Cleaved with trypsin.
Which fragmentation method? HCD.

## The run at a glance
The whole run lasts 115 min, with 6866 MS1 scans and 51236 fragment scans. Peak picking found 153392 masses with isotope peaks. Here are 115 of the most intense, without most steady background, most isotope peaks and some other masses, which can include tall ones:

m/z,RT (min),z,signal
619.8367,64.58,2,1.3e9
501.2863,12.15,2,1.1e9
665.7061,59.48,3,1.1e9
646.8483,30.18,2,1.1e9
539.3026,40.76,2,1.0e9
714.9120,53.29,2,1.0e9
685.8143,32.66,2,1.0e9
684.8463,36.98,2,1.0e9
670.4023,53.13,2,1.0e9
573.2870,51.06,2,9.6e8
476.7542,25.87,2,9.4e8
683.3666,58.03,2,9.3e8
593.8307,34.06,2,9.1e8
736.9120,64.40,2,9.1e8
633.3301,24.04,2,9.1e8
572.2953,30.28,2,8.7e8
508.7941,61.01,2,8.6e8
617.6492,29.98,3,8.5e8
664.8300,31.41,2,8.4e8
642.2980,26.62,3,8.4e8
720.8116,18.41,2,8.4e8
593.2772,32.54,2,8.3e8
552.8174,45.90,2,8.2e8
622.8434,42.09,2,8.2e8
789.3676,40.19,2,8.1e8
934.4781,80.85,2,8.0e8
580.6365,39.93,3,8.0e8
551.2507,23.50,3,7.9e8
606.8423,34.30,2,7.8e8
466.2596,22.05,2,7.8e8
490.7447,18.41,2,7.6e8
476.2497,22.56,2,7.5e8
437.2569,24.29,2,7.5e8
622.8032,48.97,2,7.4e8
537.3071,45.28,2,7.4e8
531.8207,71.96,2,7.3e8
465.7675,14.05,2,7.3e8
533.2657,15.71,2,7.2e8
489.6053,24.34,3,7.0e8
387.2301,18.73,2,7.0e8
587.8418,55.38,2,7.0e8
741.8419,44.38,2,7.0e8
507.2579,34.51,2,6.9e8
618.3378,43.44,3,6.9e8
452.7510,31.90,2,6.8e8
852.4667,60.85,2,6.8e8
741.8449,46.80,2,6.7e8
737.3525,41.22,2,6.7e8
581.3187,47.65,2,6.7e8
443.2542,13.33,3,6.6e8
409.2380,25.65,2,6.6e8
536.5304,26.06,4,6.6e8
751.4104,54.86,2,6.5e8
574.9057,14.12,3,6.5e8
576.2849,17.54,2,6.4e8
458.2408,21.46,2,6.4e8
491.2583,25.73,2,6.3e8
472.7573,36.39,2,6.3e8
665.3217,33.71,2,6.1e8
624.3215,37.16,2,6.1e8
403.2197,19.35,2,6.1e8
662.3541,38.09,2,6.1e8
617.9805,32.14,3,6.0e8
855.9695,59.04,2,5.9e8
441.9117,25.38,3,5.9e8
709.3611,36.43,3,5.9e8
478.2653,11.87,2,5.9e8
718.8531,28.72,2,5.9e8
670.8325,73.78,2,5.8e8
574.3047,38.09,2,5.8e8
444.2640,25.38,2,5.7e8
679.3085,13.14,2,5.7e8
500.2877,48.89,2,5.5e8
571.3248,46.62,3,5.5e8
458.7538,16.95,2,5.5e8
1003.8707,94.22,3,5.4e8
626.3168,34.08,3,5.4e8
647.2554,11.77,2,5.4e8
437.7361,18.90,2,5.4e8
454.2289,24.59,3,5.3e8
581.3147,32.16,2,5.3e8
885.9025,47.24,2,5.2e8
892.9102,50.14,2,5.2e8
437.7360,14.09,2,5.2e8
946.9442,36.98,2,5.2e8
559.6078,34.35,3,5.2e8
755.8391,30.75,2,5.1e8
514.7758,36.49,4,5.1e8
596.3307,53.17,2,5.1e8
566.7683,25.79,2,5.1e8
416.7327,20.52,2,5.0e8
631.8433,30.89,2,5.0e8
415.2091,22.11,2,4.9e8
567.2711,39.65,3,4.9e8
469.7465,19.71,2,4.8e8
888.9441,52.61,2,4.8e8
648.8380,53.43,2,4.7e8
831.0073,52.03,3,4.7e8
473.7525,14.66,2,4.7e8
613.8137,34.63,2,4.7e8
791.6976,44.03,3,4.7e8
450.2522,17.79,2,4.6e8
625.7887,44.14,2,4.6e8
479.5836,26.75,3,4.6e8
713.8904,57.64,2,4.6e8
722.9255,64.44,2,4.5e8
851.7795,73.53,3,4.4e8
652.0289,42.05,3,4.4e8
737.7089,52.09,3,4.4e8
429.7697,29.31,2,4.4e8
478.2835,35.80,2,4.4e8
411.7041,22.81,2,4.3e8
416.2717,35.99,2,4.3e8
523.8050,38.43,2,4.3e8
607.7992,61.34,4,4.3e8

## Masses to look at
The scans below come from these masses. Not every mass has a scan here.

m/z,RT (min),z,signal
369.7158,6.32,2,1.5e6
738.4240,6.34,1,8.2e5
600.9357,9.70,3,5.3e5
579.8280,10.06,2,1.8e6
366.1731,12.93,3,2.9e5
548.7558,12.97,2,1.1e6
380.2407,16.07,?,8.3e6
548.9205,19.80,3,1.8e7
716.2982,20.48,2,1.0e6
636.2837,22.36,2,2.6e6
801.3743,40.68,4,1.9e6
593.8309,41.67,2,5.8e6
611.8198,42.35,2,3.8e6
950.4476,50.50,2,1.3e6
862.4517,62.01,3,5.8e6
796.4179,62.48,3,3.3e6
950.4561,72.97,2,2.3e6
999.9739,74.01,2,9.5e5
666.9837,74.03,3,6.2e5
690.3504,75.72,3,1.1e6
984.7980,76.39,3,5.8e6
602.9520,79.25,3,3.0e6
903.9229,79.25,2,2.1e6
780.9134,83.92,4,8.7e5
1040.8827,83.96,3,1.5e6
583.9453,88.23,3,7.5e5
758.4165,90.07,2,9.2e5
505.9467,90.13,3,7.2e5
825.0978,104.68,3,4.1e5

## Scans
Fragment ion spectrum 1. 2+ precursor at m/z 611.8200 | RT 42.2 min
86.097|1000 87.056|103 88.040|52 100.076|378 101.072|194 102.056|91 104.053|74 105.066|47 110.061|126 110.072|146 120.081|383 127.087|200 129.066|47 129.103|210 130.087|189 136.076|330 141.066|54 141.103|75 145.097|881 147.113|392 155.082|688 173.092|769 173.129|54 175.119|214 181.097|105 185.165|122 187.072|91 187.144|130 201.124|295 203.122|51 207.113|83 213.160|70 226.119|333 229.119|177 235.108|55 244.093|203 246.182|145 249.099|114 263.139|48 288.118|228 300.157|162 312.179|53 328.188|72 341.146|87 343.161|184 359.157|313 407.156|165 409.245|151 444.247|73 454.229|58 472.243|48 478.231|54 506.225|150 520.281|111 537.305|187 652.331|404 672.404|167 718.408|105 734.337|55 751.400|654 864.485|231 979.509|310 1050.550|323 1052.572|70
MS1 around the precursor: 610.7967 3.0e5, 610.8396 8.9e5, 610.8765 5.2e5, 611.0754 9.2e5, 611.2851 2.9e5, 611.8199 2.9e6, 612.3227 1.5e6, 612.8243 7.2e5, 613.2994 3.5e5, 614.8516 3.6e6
Proposed peptide: ATADIVDQYVK
Probability: 99%
Interpreted peaks:
* 86.097 = L/I immonium
* 145.097 = a2
* 173.092 = b2
* 155.082 = b2-H2O
* 751.400 = y6
* 652.331 = y5
* 147.113 = y1
* 226.119 = b3-H2O
* 136.076 = Y immonium
* 1050.550 = y9
* 359.157 = b4
* 979.509 = y8
* 201.124 = internal DI-CO
* 864.485 = y7
* 288.118 = internal TAD
* 129.103 = y1-H2O
* 244.093 = internal DQ
* 101.072 = Q immonium
* 130.087 = y1-NH3
* 537.305 = y4
* 343.161 = internal VDQ
* 229.119 = internal DI
* 407.156 = internal DQY
* 300.157 = internal ADI
* 409.245 = y3
* 506.225 = internal VDQY
* 246.182 = y2
* 185.165 = internal IV-CO
* 520.281 = y4-NH3
* 187.072 = internal AD
* 341.146 = b4-H2O
* 444.247 = a5
* 328.188 = internal DIV
* 213.160 = internal IV
* 454.229 = b5-H2O
* 88.040 = D immonium
* 472.243 = b5
* 263.139 = internal YV

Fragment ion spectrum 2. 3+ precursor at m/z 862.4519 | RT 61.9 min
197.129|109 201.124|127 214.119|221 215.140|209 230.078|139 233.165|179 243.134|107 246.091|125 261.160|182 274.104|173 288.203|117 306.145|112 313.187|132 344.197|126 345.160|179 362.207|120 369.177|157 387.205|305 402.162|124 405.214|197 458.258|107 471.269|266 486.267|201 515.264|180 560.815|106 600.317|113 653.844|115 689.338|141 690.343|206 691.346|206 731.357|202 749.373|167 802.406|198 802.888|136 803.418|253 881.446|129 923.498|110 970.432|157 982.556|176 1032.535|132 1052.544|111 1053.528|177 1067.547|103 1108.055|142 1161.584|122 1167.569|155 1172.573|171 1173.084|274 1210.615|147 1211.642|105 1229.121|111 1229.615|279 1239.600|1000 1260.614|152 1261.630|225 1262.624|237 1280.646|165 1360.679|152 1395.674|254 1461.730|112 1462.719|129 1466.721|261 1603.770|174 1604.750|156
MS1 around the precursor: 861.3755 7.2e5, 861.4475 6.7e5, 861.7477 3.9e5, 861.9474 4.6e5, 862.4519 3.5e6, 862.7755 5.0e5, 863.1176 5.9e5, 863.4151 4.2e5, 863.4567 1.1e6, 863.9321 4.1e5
Proposed peptide: no reliable match

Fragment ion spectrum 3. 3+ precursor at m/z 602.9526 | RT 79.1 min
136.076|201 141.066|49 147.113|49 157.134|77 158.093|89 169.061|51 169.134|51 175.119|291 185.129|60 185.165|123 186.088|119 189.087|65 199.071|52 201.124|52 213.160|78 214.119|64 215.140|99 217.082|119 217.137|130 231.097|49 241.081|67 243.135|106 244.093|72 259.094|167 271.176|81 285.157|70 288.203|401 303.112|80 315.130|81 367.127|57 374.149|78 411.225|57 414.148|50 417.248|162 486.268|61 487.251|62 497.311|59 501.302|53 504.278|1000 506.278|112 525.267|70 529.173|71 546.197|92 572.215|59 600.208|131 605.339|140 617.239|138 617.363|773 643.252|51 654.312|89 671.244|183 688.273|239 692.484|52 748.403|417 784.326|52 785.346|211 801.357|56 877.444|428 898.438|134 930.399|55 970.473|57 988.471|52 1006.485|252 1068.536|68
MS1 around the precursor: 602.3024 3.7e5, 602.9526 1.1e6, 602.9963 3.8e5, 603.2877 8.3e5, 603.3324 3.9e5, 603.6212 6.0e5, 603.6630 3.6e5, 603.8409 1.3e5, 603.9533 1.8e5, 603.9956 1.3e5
Proposed peptide: ANEC[Carbamidomethyl]AAAIEEMISELR
Probability: 99%
Interpreted peaks:
* 504.278 = y4
* 617.363 = y5
* 877.444 = y7
* 748.403 = y6
* 288.203 = y2
* 175.119 = y1
* 1006.485 = y8
* 688.273 = b7
* 671.244 = b7-NH3
* 259.094 = internal EE
* 417.248 = y3
* 617.239 = b6
* 600.208 = b6-NH3
* 217.082 = internal SE
* 186.088 = b2
* 243.135 = internal IE
* 215.140 = internal IE-CO
* 546.197 = b5
* 158.093 = a2
* 271.176 = y2-NH3
* 315.130 = b3
* 303.112 = internal C[Carbamidomethyl]AA
* 374.149 = internal C[Carbamidomethyl]AAA
* 157.134 = internal AI-CO
* 244.093 = internal NE
* 529.173 = b5-NH3
* 241.081 = internal EE-H2O
* 189.087 = internal SE-CO
* 214.119 = internal AAA
* 487.251 = y4-NH3
* 486.268 = y4-H2O
* 185.129 = internal AI
* 801.357 = b8
* 930.399 = b9
* 784.326 = b8-NH3
* 988.471 = y8-H2O
* 201.124 = internal IS
* 199.071 = internal SE-H2O
* 169.061 = b2-NH3
* 231.097 = internal EE-CO

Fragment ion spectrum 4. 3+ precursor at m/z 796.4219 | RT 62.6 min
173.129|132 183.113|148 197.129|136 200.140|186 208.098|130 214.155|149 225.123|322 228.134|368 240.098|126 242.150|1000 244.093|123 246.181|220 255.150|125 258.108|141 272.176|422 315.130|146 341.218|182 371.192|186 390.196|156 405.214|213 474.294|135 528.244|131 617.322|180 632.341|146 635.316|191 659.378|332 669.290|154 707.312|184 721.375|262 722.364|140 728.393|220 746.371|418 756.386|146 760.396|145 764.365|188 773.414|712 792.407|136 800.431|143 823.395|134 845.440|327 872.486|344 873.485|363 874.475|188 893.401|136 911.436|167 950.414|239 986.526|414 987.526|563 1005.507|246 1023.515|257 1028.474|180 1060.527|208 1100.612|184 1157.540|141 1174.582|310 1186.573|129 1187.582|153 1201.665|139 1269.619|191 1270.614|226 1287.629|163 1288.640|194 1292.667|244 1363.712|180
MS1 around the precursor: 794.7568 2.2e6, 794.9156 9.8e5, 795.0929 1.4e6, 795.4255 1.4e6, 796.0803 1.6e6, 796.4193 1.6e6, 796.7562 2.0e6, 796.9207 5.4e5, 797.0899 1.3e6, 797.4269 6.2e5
Proposed peptide: LQYVQQINLLNSQVENLNEK
Probability: 90%
Interpreted peaks:
* 242.150 = b2
* 987.526 = b8
* 746.371 = y6
* 873.485 = b7
* 845.440 = y7
* 225.123 = b2-NH3
* 1174.582 = y10
* 1270.614 = y11-NH3
* 405.214 = b3
* 1060.527 = y9
* 1100.612 = b9
* 341.218 = internal INL
* 617.322 = y5
* 390.196 = y3
* 214.155 = a2
* 632.341 = b5
* 760.396 = b6
* 1157.540 = y10-NH3

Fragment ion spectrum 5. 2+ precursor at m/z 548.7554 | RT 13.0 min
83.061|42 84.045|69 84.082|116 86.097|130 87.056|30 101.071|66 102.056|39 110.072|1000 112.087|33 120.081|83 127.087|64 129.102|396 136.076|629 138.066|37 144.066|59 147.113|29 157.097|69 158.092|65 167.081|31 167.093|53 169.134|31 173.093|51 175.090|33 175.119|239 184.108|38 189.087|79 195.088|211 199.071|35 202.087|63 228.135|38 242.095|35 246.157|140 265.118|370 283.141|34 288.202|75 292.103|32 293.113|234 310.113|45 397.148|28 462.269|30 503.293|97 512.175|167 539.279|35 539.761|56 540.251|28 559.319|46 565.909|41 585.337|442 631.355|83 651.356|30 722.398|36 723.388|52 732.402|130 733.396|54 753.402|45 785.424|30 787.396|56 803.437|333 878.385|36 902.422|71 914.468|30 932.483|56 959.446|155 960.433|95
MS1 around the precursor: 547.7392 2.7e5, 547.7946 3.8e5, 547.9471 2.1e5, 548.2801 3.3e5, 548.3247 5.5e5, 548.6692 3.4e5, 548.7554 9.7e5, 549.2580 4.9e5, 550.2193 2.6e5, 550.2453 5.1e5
Proposed peptide: HGDSDPLEAR
Probability: 99%
Interpreted peaks:
* 110.072 = H immonium
* 585.337 = y5
* 175.119 = y1
* 195.088 = b2
* 512.175 = b5
* 959.446 = y9
* 246.157 = y2
* 86.097 = L/I immonium
* 902.422 = y8
* 84.045 = E-H2O immonium
* 158.092 = y1-NH3
* 787.396 = y7
* 167.093 = a2
* 310.113 = b3
* 102.056 = E immonium
* 112.087 = R-NH3 immonium
* 292.103 = b3-H2O
* 397.148 = b4
Probably co-isolated: YEATQSQIR, charge 2, m/z 548.28; its peaks: y2 288.202, b2 293.113, y4 503.293, y5 631.355, y6 732.402, y7 803.437, y8 932.483

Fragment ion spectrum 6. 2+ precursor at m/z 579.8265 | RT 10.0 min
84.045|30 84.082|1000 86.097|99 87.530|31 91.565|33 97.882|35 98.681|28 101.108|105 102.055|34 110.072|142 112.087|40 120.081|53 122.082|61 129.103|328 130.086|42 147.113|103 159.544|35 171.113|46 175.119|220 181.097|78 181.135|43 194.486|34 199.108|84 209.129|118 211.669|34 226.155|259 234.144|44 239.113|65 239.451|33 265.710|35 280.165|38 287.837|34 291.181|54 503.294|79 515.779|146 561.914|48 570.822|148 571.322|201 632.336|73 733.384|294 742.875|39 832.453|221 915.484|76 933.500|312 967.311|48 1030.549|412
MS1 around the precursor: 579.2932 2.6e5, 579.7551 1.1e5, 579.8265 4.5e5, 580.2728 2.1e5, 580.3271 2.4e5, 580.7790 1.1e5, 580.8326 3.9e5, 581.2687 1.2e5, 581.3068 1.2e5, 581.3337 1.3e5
Proposed peptide: KPTVTETVQR
Probability: 99%
Interpreted peaks:
* 84.082 = K-NH3 immonium
* 1030.549 = y9
* 933.500 = y8
* 733.384 = y6
* 226.155 = b2
* 832.453 = y7
* 175.119 = y1
* 571.322 = p-H2O^2+ iso1
* 570.822 = p-H2O^2+
* 515.779 = y9^2+
* 209.129 = b2-NH3
* 101.108 = a1
* 199.108 = internal PT
* 503.294 = y4
* 181.097 = internal PT-H2O
* 915.484 = y8-H2O
* 632.336 = y5
* 171.113 = internal PT-CO
* 112.087 = R-NH3 immonium
* 102.055 = E immonium
* 84.045 = E-H2O immonium

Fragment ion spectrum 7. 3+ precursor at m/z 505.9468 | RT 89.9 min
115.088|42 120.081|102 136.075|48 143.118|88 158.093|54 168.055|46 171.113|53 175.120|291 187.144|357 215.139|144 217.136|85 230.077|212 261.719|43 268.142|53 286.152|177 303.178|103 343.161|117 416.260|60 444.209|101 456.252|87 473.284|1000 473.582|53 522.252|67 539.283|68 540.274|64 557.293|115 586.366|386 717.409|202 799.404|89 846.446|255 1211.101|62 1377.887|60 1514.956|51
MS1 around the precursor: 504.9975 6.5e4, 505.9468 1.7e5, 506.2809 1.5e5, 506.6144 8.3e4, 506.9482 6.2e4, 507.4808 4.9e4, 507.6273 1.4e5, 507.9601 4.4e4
Proposed peptide: TIDNLLEMLGLQR
Probability: 99%
Interpreted peaks:
* 473.284 = y4
* 586.366 = y5
* 187.144 = a2
* 175.120 = y1
* 846.446 = y7
* 230.077 = internal DN
* 717.409 = y6
* 286.152 = y2-NH3
* 215.139 = b2
* 343.161 = internal IDN
* 557.293 = b5
* 303.178 = y2
* 444.209 = b4
* 799.404 = b7
* 143.118 = internal LG-CO
* 456.252 = y4-NH3
* 539.283 = b5-H2O
* 540.274 = b5-NH3
* 416.260 = y3
* 158.093 = y1-NH3
* 171.113 = internal LG

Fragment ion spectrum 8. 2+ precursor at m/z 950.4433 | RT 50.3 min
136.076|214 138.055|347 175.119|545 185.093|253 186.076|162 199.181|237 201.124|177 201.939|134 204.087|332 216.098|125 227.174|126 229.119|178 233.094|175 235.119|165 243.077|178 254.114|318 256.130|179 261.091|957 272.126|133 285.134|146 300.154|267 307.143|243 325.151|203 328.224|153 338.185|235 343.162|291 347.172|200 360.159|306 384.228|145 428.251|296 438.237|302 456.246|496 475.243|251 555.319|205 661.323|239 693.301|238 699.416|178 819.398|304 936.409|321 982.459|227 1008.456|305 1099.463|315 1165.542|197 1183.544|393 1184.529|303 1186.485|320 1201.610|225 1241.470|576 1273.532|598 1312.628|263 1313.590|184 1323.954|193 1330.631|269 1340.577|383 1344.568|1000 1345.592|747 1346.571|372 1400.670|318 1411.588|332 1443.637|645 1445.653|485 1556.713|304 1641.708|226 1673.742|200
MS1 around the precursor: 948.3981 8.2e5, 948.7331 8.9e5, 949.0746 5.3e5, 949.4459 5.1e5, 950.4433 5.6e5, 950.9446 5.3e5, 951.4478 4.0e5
Proposed peptide: LINDNFSNYSAWHYR
Probability: 98%
Interpreted peaks:
* 175.119 = y1
* 456.246 = b4
* 1183.544 = y9
* 819.398 = y6
* 438.237 = b4-H2O
* 428.251 = a4
* 475.243 = y3
* 661.323 = y4
* 199.181 = a2
* 338.185 = y2
* 982.459 = y7
* 136.076 = Y immonium
* 1673.742 = y13
* 1313.590 = y10-NH3
* 227.174 = b2
Probably co-isolated: SPSALVASSYGWSGNMER, charge 2, m/z 949.94; its peaks: b2 185.093, b3 272.126, b4 343.162, b6 555.319, y6 693.301, y8 936.409, y9 1099.463, y11 1273.532, y12 1344.568, y13 1443.637

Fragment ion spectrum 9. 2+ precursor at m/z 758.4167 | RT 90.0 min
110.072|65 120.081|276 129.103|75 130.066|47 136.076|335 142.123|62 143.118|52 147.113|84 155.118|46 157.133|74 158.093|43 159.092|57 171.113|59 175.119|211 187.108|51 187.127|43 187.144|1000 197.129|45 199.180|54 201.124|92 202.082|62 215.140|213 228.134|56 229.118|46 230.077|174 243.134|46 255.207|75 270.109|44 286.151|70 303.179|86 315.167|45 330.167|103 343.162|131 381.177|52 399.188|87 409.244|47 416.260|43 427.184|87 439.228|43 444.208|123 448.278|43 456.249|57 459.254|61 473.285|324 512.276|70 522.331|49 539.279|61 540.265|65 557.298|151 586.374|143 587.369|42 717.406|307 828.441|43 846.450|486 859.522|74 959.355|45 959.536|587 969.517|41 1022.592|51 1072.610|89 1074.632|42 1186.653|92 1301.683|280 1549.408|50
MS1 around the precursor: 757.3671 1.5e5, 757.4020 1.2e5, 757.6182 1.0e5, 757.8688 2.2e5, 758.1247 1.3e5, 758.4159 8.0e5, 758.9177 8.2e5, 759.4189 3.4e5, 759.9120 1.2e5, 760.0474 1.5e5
The same neutral mass as scan 7, at another charge and at about the same time. Recurring here: that scan's b5, y1, y2, y3, y4, y5, y6 and y7.
Proposed peptide: TIDNLLEMLGLQR
Probability: 99%
Interpreted peaks:
* 187.144 = a2
* 959.536 = y8
* 846.450 = y7
* 473.285 = y4
* 717.406 = y6
* 1301.683 = y11
* 215.140 = b2
* 175.119 = y1
* 230.077 = internal DN
* 557.298 = b5
* 586.374 = y5
* 343.162 = internal IDN
* 444.208 = b4
* 330.167 = b3
* 1186.653 = y10
* 201.124 = internal ID-CO
* 1072.610 = y9
* 427.184 = b4-NH3
* 303.179 = y2
* 286.151 = y2-NH3
* 540.265 = b5-NH3
* 202.082 = internal DN-CO
* 539.279 = b5-H2O
* 171.113 = internal LG
* 456.249 = y4-NH3
* 228.134 = internal NL
* 143.118 = internal LG-CO
* 243.134 = internal LE
* 229.118 = internal ID
* 197.129 = b2-H2O
* 828.441 = y7-H2O
* 158.093 = y1-NH3
* 416.260 = y3

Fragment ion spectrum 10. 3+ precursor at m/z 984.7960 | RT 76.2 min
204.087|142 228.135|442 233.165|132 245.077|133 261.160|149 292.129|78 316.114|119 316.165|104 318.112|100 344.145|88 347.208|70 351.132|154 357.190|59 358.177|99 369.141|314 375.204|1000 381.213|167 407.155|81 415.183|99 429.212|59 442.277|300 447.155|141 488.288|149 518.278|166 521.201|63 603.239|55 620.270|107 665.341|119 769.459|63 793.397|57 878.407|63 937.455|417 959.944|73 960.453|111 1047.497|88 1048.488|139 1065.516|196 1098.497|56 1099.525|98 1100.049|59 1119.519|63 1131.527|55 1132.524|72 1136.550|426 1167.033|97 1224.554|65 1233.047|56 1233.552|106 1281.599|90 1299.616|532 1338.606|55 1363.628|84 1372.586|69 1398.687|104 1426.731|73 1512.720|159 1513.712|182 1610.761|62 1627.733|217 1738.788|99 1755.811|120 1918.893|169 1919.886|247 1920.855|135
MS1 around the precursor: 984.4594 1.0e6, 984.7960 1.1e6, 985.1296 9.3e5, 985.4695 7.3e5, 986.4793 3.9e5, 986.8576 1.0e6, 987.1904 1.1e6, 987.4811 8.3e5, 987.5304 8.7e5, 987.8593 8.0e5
Proposed peptide: NLFLMADEVYQDNVYAQGSQFHSFK selected as M+1
Probability: 99%
Interpreted peaks:
* 375.204 = b3
* 1299.616 = y11
* 228.135 = b2
* 1136.550 = y10
* 937.455 = y8
* 1919.886 = y16 iso1
* 1627.733 = y14
* 1065.516 = y9
* 1513.712 = y13 iso1
* 1918.893 = y16
* 381.213 = y3
* 518.278 = y4
* 1512.720 = y13
* 261.160 = internal LF
* 488.288 = b4
* 447.155 = internal MADE
* 1048.488 = y9-NH3
* 245.077 = internal DE
* 233.165 = internal LF-CO
* 1755.811 = y15
* 316.114 = internal ADE
* 665.341 = y5
* 960.453 = y16^2+ iso1
* 1398.687 = y12
* 318.112 = internal MAD
* 358.177 = b3-NH3
* 415.183 = internal ADEV
* 1738.788 = y15-NH3
* 1167.033 = y20^2+
* 1281.599 = y11-H2O
* 1047.497 = y9-H2O
* 344.145 = internal DEV
* 407.155 = internal YQD
* 292.129 = internal YQ
* 959.944 = y16^2+
* 347.208 = a3
* 521.201 = internal YQDN
* 1119.519 = y10-NH3
* 878.407 = y15^2+
* 357.190 = b3-H2O
* 793.397 = y6

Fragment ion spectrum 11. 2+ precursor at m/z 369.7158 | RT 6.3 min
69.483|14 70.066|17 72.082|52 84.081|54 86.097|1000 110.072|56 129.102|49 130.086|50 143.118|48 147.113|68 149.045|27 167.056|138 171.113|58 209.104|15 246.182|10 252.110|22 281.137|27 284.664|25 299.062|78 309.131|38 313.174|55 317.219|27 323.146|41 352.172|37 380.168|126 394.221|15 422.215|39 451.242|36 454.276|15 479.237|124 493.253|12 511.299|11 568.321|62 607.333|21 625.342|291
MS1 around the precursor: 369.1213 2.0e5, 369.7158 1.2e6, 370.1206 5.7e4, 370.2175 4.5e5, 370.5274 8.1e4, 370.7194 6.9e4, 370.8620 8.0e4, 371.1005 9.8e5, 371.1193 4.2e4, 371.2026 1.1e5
Proposed peptide: LGGGHAVK
Probability: 99%
Interpreted peaks:
* 86.097 = L/I immonium
* 625.342 = y7
* 147.113 = y1
* 568.321 = y6
* 171.113 = b2
* 110.072 = H immonium
* 313.174 = y7^2+
* 84.081 = K-NH3 immonium
* 72.082 = V immonium
* 130.086 = y1-NH3
* 129.102 = y1-H2O
* 143.118 = a2
* 323.146 = internal GGHA
* 422.215 = b5
* 309.131 = internal GGGH
* 317.219 = y3
* 284.664 = y6^2+
* 252.110 = internal GGH
* 454.276 = y4
* 209.104 = internal HA
* 394.221 = a5
* 493.253 = b6
* 511.299 = y5
* 246.182 = y2

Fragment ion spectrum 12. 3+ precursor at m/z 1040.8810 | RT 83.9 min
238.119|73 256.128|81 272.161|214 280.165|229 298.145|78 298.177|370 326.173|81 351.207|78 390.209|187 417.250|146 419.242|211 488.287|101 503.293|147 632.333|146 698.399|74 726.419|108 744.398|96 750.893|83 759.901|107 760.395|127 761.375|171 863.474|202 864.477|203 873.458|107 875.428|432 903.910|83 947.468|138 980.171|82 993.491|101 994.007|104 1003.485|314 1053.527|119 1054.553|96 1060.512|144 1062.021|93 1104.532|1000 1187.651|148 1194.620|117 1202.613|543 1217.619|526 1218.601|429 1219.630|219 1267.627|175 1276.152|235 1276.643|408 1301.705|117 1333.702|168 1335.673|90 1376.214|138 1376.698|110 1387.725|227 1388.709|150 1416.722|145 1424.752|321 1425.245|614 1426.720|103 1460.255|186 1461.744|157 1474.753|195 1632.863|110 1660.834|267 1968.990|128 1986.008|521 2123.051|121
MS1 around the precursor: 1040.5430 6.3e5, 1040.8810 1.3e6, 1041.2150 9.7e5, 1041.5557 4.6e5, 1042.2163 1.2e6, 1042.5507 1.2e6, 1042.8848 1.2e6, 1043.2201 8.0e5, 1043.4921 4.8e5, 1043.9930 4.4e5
Proposed peptide: SIAPSLFPALHPIDWSGIITQNEELSQR selected as M+1
Probability: 99%
Interpreted peaks:
* 1104.532 = y9
* 1425.245 = y25^2+ iso1
* 1202.613 = y21^2+
* 1217.619 = y10
* 1986.008 = y17
* 875.428 = y7
* 1276.643 = y22^2+ iso1
* 298.177 = internal PSL
* 1424.752 = y25^2+
* 1003.485 = y8
* 1660.834 = y14
* 1276.152 = y22^2+
* 280.165 = internal PSL-H2O
* 1387.725 = y12
* 272.161 = b3
* 419.242 = internal PALH
* 1474.753 = y13
* 390.209 = y3
* 1460.255 = y26^2+
* 1267.627 = y22-NH3^2+
* 761.375 = y6
* 503.293 = y4
* 632.333 = y5
* 1376.214 = y24^2+
* 1968.990 = y17-NH3
* 2123.051 = y18
* 1053.527 = y18-NH3^2+
* 993.491 = y17^2+
* 1062.021 = y18^2+
* 256.128 = internal APS
* 326.173 = internal PID
* 351.207 = b4-H2O
* 698.399 = b7-H2O
* 238.119 = internal APS-H2O

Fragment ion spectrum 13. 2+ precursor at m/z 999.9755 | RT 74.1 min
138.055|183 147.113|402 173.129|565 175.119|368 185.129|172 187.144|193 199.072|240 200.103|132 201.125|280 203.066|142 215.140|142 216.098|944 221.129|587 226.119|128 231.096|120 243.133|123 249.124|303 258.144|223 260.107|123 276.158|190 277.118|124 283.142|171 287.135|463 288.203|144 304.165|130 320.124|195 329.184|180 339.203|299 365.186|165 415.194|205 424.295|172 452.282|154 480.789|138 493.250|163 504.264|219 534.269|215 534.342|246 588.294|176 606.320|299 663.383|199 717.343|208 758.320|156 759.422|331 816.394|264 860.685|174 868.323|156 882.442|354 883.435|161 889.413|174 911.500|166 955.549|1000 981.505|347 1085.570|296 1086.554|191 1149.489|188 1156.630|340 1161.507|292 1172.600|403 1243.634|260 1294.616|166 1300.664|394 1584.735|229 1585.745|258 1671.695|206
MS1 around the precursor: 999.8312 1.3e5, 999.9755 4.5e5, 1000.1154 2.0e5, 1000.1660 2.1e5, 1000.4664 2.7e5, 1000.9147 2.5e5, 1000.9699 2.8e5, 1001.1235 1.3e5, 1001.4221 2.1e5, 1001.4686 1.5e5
Proposed peptide: SQAQSC[Carbamidomethyl]ENLVEFLQSMK
Probability: 90%
Interpreted peaks:
* 216.098 = b2
* 287.135 = b3
* 147.113 = y1
* 882.442 = y7
* 981.505 = y8
* 606.320 = y5
* 1585.745 = y13 iso1
* 199.072 = b2-NH3
* 1584.735 = y13
* 415.194 = b4
* 329.184 = internal LQS
* 365.186 = y3
* 493.250 = y4

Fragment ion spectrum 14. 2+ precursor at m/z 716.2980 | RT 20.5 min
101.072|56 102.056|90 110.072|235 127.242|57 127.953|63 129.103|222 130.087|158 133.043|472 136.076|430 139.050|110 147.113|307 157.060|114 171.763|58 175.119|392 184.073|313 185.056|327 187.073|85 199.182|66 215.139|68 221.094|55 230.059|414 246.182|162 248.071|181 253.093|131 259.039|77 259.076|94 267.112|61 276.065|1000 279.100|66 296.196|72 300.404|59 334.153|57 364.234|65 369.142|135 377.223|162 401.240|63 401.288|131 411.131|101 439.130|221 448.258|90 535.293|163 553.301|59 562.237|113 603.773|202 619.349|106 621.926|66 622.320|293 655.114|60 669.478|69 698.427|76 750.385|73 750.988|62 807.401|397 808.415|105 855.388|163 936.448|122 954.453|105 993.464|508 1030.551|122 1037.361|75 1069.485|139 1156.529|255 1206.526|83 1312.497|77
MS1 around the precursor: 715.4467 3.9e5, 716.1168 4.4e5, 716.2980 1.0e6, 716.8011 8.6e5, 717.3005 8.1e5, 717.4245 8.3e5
Proposed peptide: C[Carbamidomethyl]DYGEGQSSAMVK
Probability: 99%
Interpreted peaks:
* 276.065 = b2
* 993.464 = y10
* 133.043 = a1
* 136.076 = Y immonium
* 807.401 = y8
* 147.113 = y1
* 622.320 = y6
* 1156.529 = y11
* 129.103 = y1-H2O
* 439.130 = b3
* 248.071 = a2
* 535.293 = y5
* 246.182 = y2
* 377.223 = y3
* 130.087 = y1-NH3
* 936.448 = y9
* 411.131 = a3
* 102.056 = E immonium
* 448.258 = y4
* 187.073 = internal GE
* 1037.361 = b10-H2O
* 750.385 = y7
* 279.100 = internal DY
* 101.072 = Q immonium
* 221.094 = internal YG

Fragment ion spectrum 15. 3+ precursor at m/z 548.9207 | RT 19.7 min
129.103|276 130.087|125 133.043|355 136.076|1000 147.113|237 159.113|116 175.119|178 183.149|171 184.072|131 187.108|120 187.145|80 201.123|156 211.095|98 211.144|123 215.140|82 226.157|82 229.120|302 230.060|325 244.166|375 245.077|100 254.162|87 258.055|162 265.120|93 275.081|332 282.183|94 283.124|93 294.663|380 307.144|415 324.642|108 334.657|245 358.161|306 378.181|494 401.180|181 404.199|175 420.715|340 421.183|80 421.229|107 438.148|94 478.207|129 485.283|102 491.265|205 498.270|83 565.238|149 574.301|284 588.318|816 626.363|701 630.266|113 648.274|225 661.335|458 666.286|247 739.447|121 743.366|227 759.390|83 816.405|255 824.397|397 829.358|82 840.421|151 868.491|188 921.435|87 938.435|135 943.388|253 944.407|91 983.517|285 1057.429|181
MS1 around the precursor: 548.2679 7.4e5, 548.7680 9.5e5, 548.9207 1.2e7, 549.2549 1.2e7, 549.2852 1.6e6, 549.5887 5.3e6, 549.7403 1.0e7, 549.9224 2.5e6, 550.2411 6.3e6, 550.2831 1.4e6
Proposed peptide: no reliable match
Seems to contain ions of: C[Carbamidomethyl]NYSGLC[Carbamidomethyl]PK, charge 2, m/z 549.74; its peaks: y1 147.113, y2 244.166, b2 275.081, y3 404.199, b3 438.148, y5 574.301, y6 661.335, y7 824.397, y8 938.435

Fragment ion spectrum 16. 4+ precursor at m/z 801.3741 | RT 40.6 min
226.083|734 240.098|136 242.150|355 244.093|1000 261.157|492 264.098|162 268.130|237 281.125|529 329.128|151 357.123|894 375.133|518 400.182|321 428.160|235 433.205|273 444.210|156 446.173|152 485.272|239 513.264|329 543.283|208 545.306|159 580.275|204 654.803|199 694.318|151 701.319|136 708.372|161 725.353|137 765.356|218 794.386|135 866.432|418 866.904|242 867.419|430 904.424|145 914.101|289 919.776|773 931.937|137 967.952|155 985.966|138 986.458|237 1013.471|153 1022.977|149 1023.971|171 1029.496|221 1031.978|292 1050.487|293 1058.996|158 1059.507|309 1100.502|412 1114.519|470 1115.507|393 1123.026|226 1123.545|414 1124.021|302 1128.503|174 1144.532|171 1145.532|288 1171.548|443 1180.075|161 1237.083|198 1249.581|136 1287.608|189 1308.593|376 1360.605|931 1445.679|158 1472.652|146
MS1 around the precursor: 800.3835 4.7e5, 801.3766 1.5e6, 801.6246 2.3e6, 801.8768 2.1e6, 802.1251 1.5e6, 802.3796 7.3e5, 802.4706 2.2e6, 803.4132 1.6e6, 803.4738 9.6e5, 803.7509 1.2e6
Proposed peptide: ENMAPSTNIQQQQSSLHHASTFANFGDNK
Probability: 99%
Interpreted peaks:
* 244.093 = b2
* 357.123 = b3-H2O
* 919.776 = y25^3+
* 226.083 = b2-H2O
* 375.133 = b3
* 261.157 = y2
* 1114.519 = y20-NH3^2+
* 1171.548 = y11
* 1100.502 = y10
* 1308.593 = y12
* 242.150 = internal IQ
* 513.264 = internal PSTNI
* 400.182 = internal PSTN
* 1059.507 = y19^2+ iso1
* 1050.487 = y19-NH3^2+
* 433.205 = y4
* 866.904 = y16^2+
* 986.458 = y18-NH3^2+
* 428.160 = b4-H2O
* 1123.026 = y20^2+
* 765.356 = y7
* 580.275 = y5
* 654.803 = y12^2+
* 1058.996 = y19^2+
* 1013.471 = y9
* 446.173 = b4
* 694.318 = y6
* 985.966 = y18-H2O^2+

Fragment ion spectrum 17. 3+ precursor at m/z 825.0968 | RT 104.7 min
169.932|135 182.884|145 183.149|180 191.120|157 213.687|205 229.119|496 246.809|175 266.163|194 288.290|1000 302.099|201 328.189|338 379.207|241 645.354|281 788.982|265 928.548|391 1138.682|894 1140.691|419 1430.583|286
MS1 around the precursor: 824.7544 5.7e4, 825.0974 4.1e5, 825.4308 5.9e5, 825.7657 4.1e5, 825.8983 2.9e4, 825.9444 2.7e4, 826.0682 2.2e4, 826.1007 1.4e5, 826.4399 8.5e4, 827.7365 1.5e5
Proposed peptide: [Acetyl]-SVVEEATDDALYPIAVLIDELR
Probability: 60%
Also possible: anything else [40%]
Interpreted peaks:
* 1138.682 = y10
* 229.119 = b2
* 928.548 = y8
* 328.189 = b3
* 645.354 = y5
* 302.099 = internal DDA

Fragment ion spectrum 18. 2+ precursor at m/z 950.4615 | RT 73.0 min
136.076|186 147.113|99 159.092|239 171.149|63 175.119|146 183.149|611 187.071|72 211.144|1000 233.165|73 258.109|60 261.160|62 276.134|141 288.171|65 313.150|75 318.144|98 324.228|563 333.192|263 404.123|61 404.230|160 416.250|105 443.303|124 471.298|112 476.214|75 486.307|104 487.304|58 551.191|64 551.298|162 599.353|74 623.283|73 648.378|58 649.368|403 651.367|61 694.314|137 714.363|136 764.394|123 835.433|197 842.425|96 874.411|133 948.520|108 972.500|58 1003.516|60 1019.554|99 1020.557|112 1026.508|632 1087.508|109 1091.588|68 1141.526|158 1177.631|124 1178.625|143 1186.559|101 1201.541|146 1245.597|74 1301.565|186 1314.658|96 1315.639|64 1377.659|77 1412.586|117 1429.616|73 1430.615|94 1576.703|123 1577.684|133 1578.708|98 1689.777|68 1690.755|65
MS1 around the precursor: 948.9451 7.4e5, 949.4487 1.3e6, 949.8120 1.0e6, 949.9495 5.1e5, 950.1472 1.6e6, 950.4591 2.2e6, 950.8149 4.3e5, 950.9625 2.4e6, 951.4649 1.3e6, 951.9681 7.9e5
Proposed peptide: PLLFQC[Carbamidomethyl]DPSGAYFAWK
Probability: 99%
Interpreted peaks:
* 211.144 = b2
* 1026.508 = y9
* 183.149 = a2
* 324.228 = b3
* 333.192 = y2
* 159.092 = W immonium
* 136.076 = Y immonium
* 1301.565 = y11
* 551.298 = y4
* 404.230 = y3
* 1141.526 = y10
* 276.134 = internal FQ
* 714.363 = y5
* 874.411 = b7
* 443.303 = a4
* 1576.703 = y13
* 1412.586 = y12-NH3
* 471.298 = b4
* 1186.559 = b11
* 147.113 = y1
* 842.425 = y7
* 1430.615 = y12 iso1
* 313.150 = internal PSGA
* 476.214 = internal PSGAY
* 599.353 = b5
* 233.165 = internal LF-CO
* 1429.616 = y12
* 623.283 = internal PSGAYF
* 1689.777 = y14
* 551.191 = internal FQC[Carbamidomethyl]D
* 261.160 = internal LF
* 404.123 = internal QC[Carbamidomethyl]D

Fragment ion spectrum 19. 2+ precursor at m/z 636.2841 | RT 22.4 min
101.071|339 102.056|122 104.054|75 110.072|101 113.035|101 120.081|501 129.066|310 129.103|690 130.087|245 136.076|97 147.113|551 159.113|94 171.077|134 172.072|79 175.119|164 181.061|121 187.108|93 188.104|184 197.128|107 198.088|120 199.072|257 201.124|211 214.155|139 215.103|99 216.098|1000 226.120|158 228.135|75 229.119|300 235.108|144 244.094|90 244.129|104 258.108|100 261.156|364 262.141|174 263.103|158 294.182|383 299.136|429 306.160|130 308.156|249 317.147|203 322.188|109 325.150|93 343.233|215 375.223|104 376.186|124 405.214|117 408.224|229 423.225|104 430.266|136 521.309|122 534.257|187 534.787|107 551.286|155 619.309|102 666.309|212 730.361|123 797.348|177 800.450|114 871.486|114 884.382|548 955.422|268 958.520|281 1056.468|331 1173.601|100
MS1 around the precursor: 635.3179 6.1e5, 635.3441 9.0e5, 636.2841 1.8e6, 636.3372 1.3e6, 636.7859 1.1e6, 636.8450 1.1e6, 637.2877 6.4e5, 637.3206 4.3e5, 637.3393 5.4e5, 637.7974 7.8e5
Proposed peptide: TNTASMDQEFK
Probability: 99%
Interpreted peaks:
* 216.098 = b2
* 129.103 = y1-H2O
* 147.113 = y1
* 884.382 = y7
* 120.081 = F immonium
* 299.136 = b3-H2O
* 294.182 = y2
* 101.071 = Q immonium
* 1056.468 = y9
* 955.422 = y8
* 199.072 = b2-NH3
* 130.087 = y1-NH3
* 666.309 = y5
* 317.147 = b3
* 534.257 = y4-NH3
* 188.104 = a2
* 797.348 = y6
* 551.286 = y4
* 102.056 = E immonium
* 198.088 = b2-H2O
* 405.214 = y3-H2O
* 423.225 = y3
* 258.108 = internal QE
* 244.094 = internal DQ
* 104.054 = M immonium

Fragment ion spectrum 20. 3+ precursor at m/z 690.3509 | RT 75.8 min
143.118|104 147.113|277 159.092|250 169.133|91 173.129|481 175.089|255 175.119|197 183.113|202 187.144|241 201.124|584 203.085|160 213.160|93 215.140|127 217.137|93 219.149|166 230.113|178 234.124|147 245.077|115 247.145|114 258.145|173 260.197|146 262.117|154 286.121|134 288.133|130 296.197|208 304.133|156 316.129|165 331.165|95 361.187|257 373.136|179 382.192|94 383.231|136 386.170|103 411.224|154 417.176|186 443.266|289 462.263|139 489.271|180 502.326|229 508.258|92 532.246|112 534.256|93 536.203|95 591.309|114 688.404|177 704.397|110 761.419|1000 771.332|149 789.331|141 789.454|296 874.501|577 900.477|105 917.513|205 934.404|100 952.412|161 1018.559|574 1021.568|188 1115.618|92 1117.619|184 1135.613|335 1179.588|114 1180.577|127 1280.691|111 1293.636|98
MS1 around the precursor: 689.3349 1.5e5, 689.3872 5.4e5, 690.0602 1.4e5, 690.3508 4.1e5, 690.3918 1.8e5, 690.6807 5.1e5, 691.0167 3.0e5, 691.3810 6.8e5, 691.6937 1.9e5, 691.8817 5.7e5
Proposed peptide: MATIDEQYVTQTWELLK
Probability: 99%
Interpreted peaks:
* 1018.559 = y8
* 789.454 = y6
* 147.113 = y1
* 175.089 = a2
* 159.092 = W immonium
* 187.144 = y3^2+
* 502.326 = y4
* 917.513 = y7
* 417.176 = internal TWE
* 1117.619 = y9
* 373.136 = internal DEQ
* 688.404 = y5
* 952.412 = b8
* 203.085 = b2
* 304.133 = b3
* 771.332 = b7-H2O
* 260.197 = y2
* 286.121 = b3-H2O
* 532.246 = b5
* 1280.691 = y10
* 900.477 = y7-NH3
* 934.404 = b8-H2O
* 536.203 = internal DEQY
* 331.165 = internal TQT

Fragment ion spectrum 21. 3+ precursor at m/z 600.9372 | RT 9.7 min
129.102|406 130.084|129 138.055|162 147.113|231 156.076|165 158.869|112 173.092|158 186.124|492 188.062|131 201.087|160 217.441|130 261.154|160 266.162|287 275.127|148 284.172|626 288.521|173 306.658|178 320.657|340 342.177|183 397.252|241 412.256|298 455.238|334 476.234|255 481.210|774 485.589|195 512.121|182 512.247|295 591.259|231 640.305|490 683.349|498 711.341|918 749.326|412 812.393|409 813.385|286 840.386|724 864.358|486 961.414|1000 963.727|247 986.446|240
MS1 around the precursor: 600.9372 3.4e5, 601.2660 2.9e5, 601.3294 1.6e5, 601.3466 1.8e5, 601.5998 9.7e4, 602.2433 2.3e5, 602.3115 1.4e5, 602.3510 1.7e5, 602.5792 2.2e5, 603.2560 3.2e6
Proposed peptide: PREEQAEPDGTDEAEK
Probability: 99%
Interpreted peaks:
* 961.414 = y9
* 711.341 = b6
* 481.210 = y9^2+
* 840.386 = b7
* 683.349 = a6
* 640.305 = b5
* 864.358 = y8
* 749.326 = y7
* 812.393 = a7
* 129.102 = y1-H2O
* 320.657 = b5^2+
* 512.247 = b4
* 476.234 = y4
* 147.113 = y1
* 591.259 = y5
* 201.087 = internal AE
* 173.092 = internal AE-CO
* 130.084 = y1-NH3

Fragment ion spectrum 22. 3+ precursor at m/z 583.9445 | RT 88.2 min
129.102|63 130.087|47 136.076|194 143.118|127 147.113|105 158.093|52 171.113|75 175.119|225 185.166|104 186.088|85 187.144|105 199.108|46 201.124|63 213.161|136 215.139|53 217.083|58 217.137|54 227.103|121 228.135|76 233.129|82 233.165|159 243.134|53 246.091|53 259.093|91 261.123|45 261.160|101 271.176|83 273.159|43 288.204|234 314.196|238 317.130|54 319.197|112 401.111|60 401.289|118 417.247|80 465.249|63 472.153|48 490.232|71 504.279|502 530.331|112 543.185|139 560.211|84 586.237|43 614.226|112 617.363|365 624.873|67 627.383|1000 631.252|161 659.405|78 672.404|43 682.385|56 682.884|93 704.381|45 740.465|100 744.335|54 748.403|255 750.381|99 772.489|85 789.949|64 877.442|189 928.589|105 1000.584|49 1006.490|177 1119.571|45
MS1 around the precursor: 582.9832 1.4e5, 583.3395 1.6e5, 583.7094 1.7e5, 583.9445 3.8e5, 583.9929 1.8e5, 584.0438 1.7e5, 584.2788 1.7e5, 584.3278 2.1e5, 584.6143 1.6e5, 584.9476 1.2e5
Compared with scan 3, the neutral mass is about 57.02 Da lighter. Recurring here: scan 3's y1, y2, y3, y4, y5, y6, y7 and y8. Shifted by that mass: scan 3's b6 to 560.211, b7 to 631.252, b8 to 744.335.
Proposed peptide: ANECAAAIEEMISELR
Probability: 99%
Interpreted peaks:
* 504.279 = y4
* 617.363 = y5
* 748.403 = y6
* 288.204 = y2
* 175.119 = y1
* 877.442 = y7
* 1006.490 = y8
* 631.252 = b7
* 543.185 = b6-NH3
* 614.226 = b7-NH3
* 186.088 = b2
* 560.211 = b6
* 271.176 = y2-NH3
* 417.247 = y3
* 401.111 = b4-NH3
* 744.335 = b8
* 317.130 = internal CAAA
* 246.091 = internal CAA
* 158.093 = a2
* 472.153 = b5-NH3
* 1119.571 = y9

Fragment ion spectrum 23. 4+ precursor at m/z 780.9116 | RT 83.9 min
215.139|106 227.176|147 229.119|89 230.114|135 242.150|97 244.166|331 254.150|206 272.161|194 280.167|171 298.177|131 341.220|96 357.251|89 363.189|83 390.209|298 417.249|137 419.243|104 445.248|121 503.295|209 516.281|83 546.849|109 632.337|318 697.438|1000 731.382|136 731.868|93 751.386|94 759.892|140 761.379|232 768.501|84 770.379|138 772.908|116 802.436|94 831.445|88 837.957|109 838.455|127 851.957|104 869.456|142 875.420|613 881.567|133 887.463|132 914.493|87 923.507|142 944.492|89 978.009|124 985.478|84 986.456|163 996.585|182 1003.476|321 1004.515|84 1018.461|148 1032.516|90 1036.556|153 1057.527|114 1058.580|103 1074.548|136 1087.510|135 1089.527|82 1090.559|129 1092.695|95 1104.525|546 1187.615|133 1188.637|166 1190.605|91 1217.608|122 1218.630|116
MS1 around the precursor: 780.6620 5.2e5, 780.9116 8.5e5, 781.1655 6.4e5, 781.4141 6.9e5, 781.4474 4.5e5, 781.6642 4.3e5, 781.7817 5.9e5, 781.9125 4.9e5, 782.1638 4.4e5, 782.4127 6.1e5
Proposed peptide: SIAPSLFPALHPIDWSGIITQNEELSQR selected as M+1
Probability: 90%
Interpreted peaks:
* 875.420 = y7
* 1104.525 = y9
* 244.166 = a3
* 1003.476 = y8
* 632.337 = y5
* 390.209 = y3
* 761.379 = y6
* 503.295 = y4
* 254.150 = b3-H2O
* 272.161 = b3
* 280.167 = internal PSL-H2O
* 986.456 = y8-NH3
* 1087.510 = y9-NH3
* 298.177 = internal PSL
* 1217.608 = y10
* 445.248 = internal PSLF
* 419.243 = internal PALH
* 985.478 = y8-H2O

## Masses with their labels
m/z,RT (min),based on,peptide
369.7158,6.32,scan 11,LGGGHAVK
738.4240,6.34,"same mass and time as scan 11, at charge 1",LGGGHAVK
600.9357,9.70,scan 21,PREEQAEPDGTDEAEK
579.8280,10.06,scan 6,KPTVTETVQR
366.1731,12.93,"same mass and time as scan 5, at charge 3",HGDSDPLEAR
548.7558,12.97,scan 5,HGDSDPLEAR
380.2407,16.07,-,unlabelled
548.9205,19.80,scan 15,unlabelled
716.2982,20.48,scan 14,C[Carbamidomethyl]DYGEGQSSAMVK
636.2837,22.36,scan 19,TNTASMDQEFK
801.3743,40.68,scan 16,ENMAPSTNIQQQQSSLHHASTFANFGDNK
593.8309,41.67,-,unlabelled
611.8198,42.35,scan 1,ATADIVDQYVK
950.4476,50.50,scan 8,LINDNFSNYSAWHYR
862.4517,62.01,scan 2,unlabelled
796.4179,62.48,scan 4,LQYVQQINLLNSQVENLNEK
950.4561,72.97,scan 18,PLLFQC[Carbamidomethyl]DPSGAYFAWK
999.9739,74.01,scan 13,SQAQSC[Carbamidomethyl]ENLVEFLQSMK
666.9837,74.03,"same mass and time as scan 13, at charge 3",SQAQSC[Carbamidomethyl]ENLVEFLQSMK
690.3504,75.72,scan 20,MATIDEQYVTQTWELLK
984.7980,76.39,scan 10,NLFLMADEVYQDNVYAQGSQFHSFK selected as M+1
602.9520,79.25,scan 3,ANEC[Carbamidomethyl]AAAIEEMISELR
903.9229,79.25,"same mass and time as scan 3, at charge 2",ANEC[Carbamidomethyl]AAAIEEMISELR
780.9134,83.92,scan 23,SIAPSLFPALHPIDWSGIITQNEELSQR selected as M+1
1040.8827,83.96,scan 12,SIAPSLFPALHPIDWSGIITQNEELSQR selected as M+1
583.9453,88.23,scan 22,ANECAAAIEEMISELR
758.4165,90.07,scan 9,TIDNLLEMLGLQR
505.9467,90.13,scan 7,TIDNLLEMLGLQR
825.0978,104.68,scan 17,[Acetyl]-SVVEEATDDALYPIAVLIDELR (uncertain)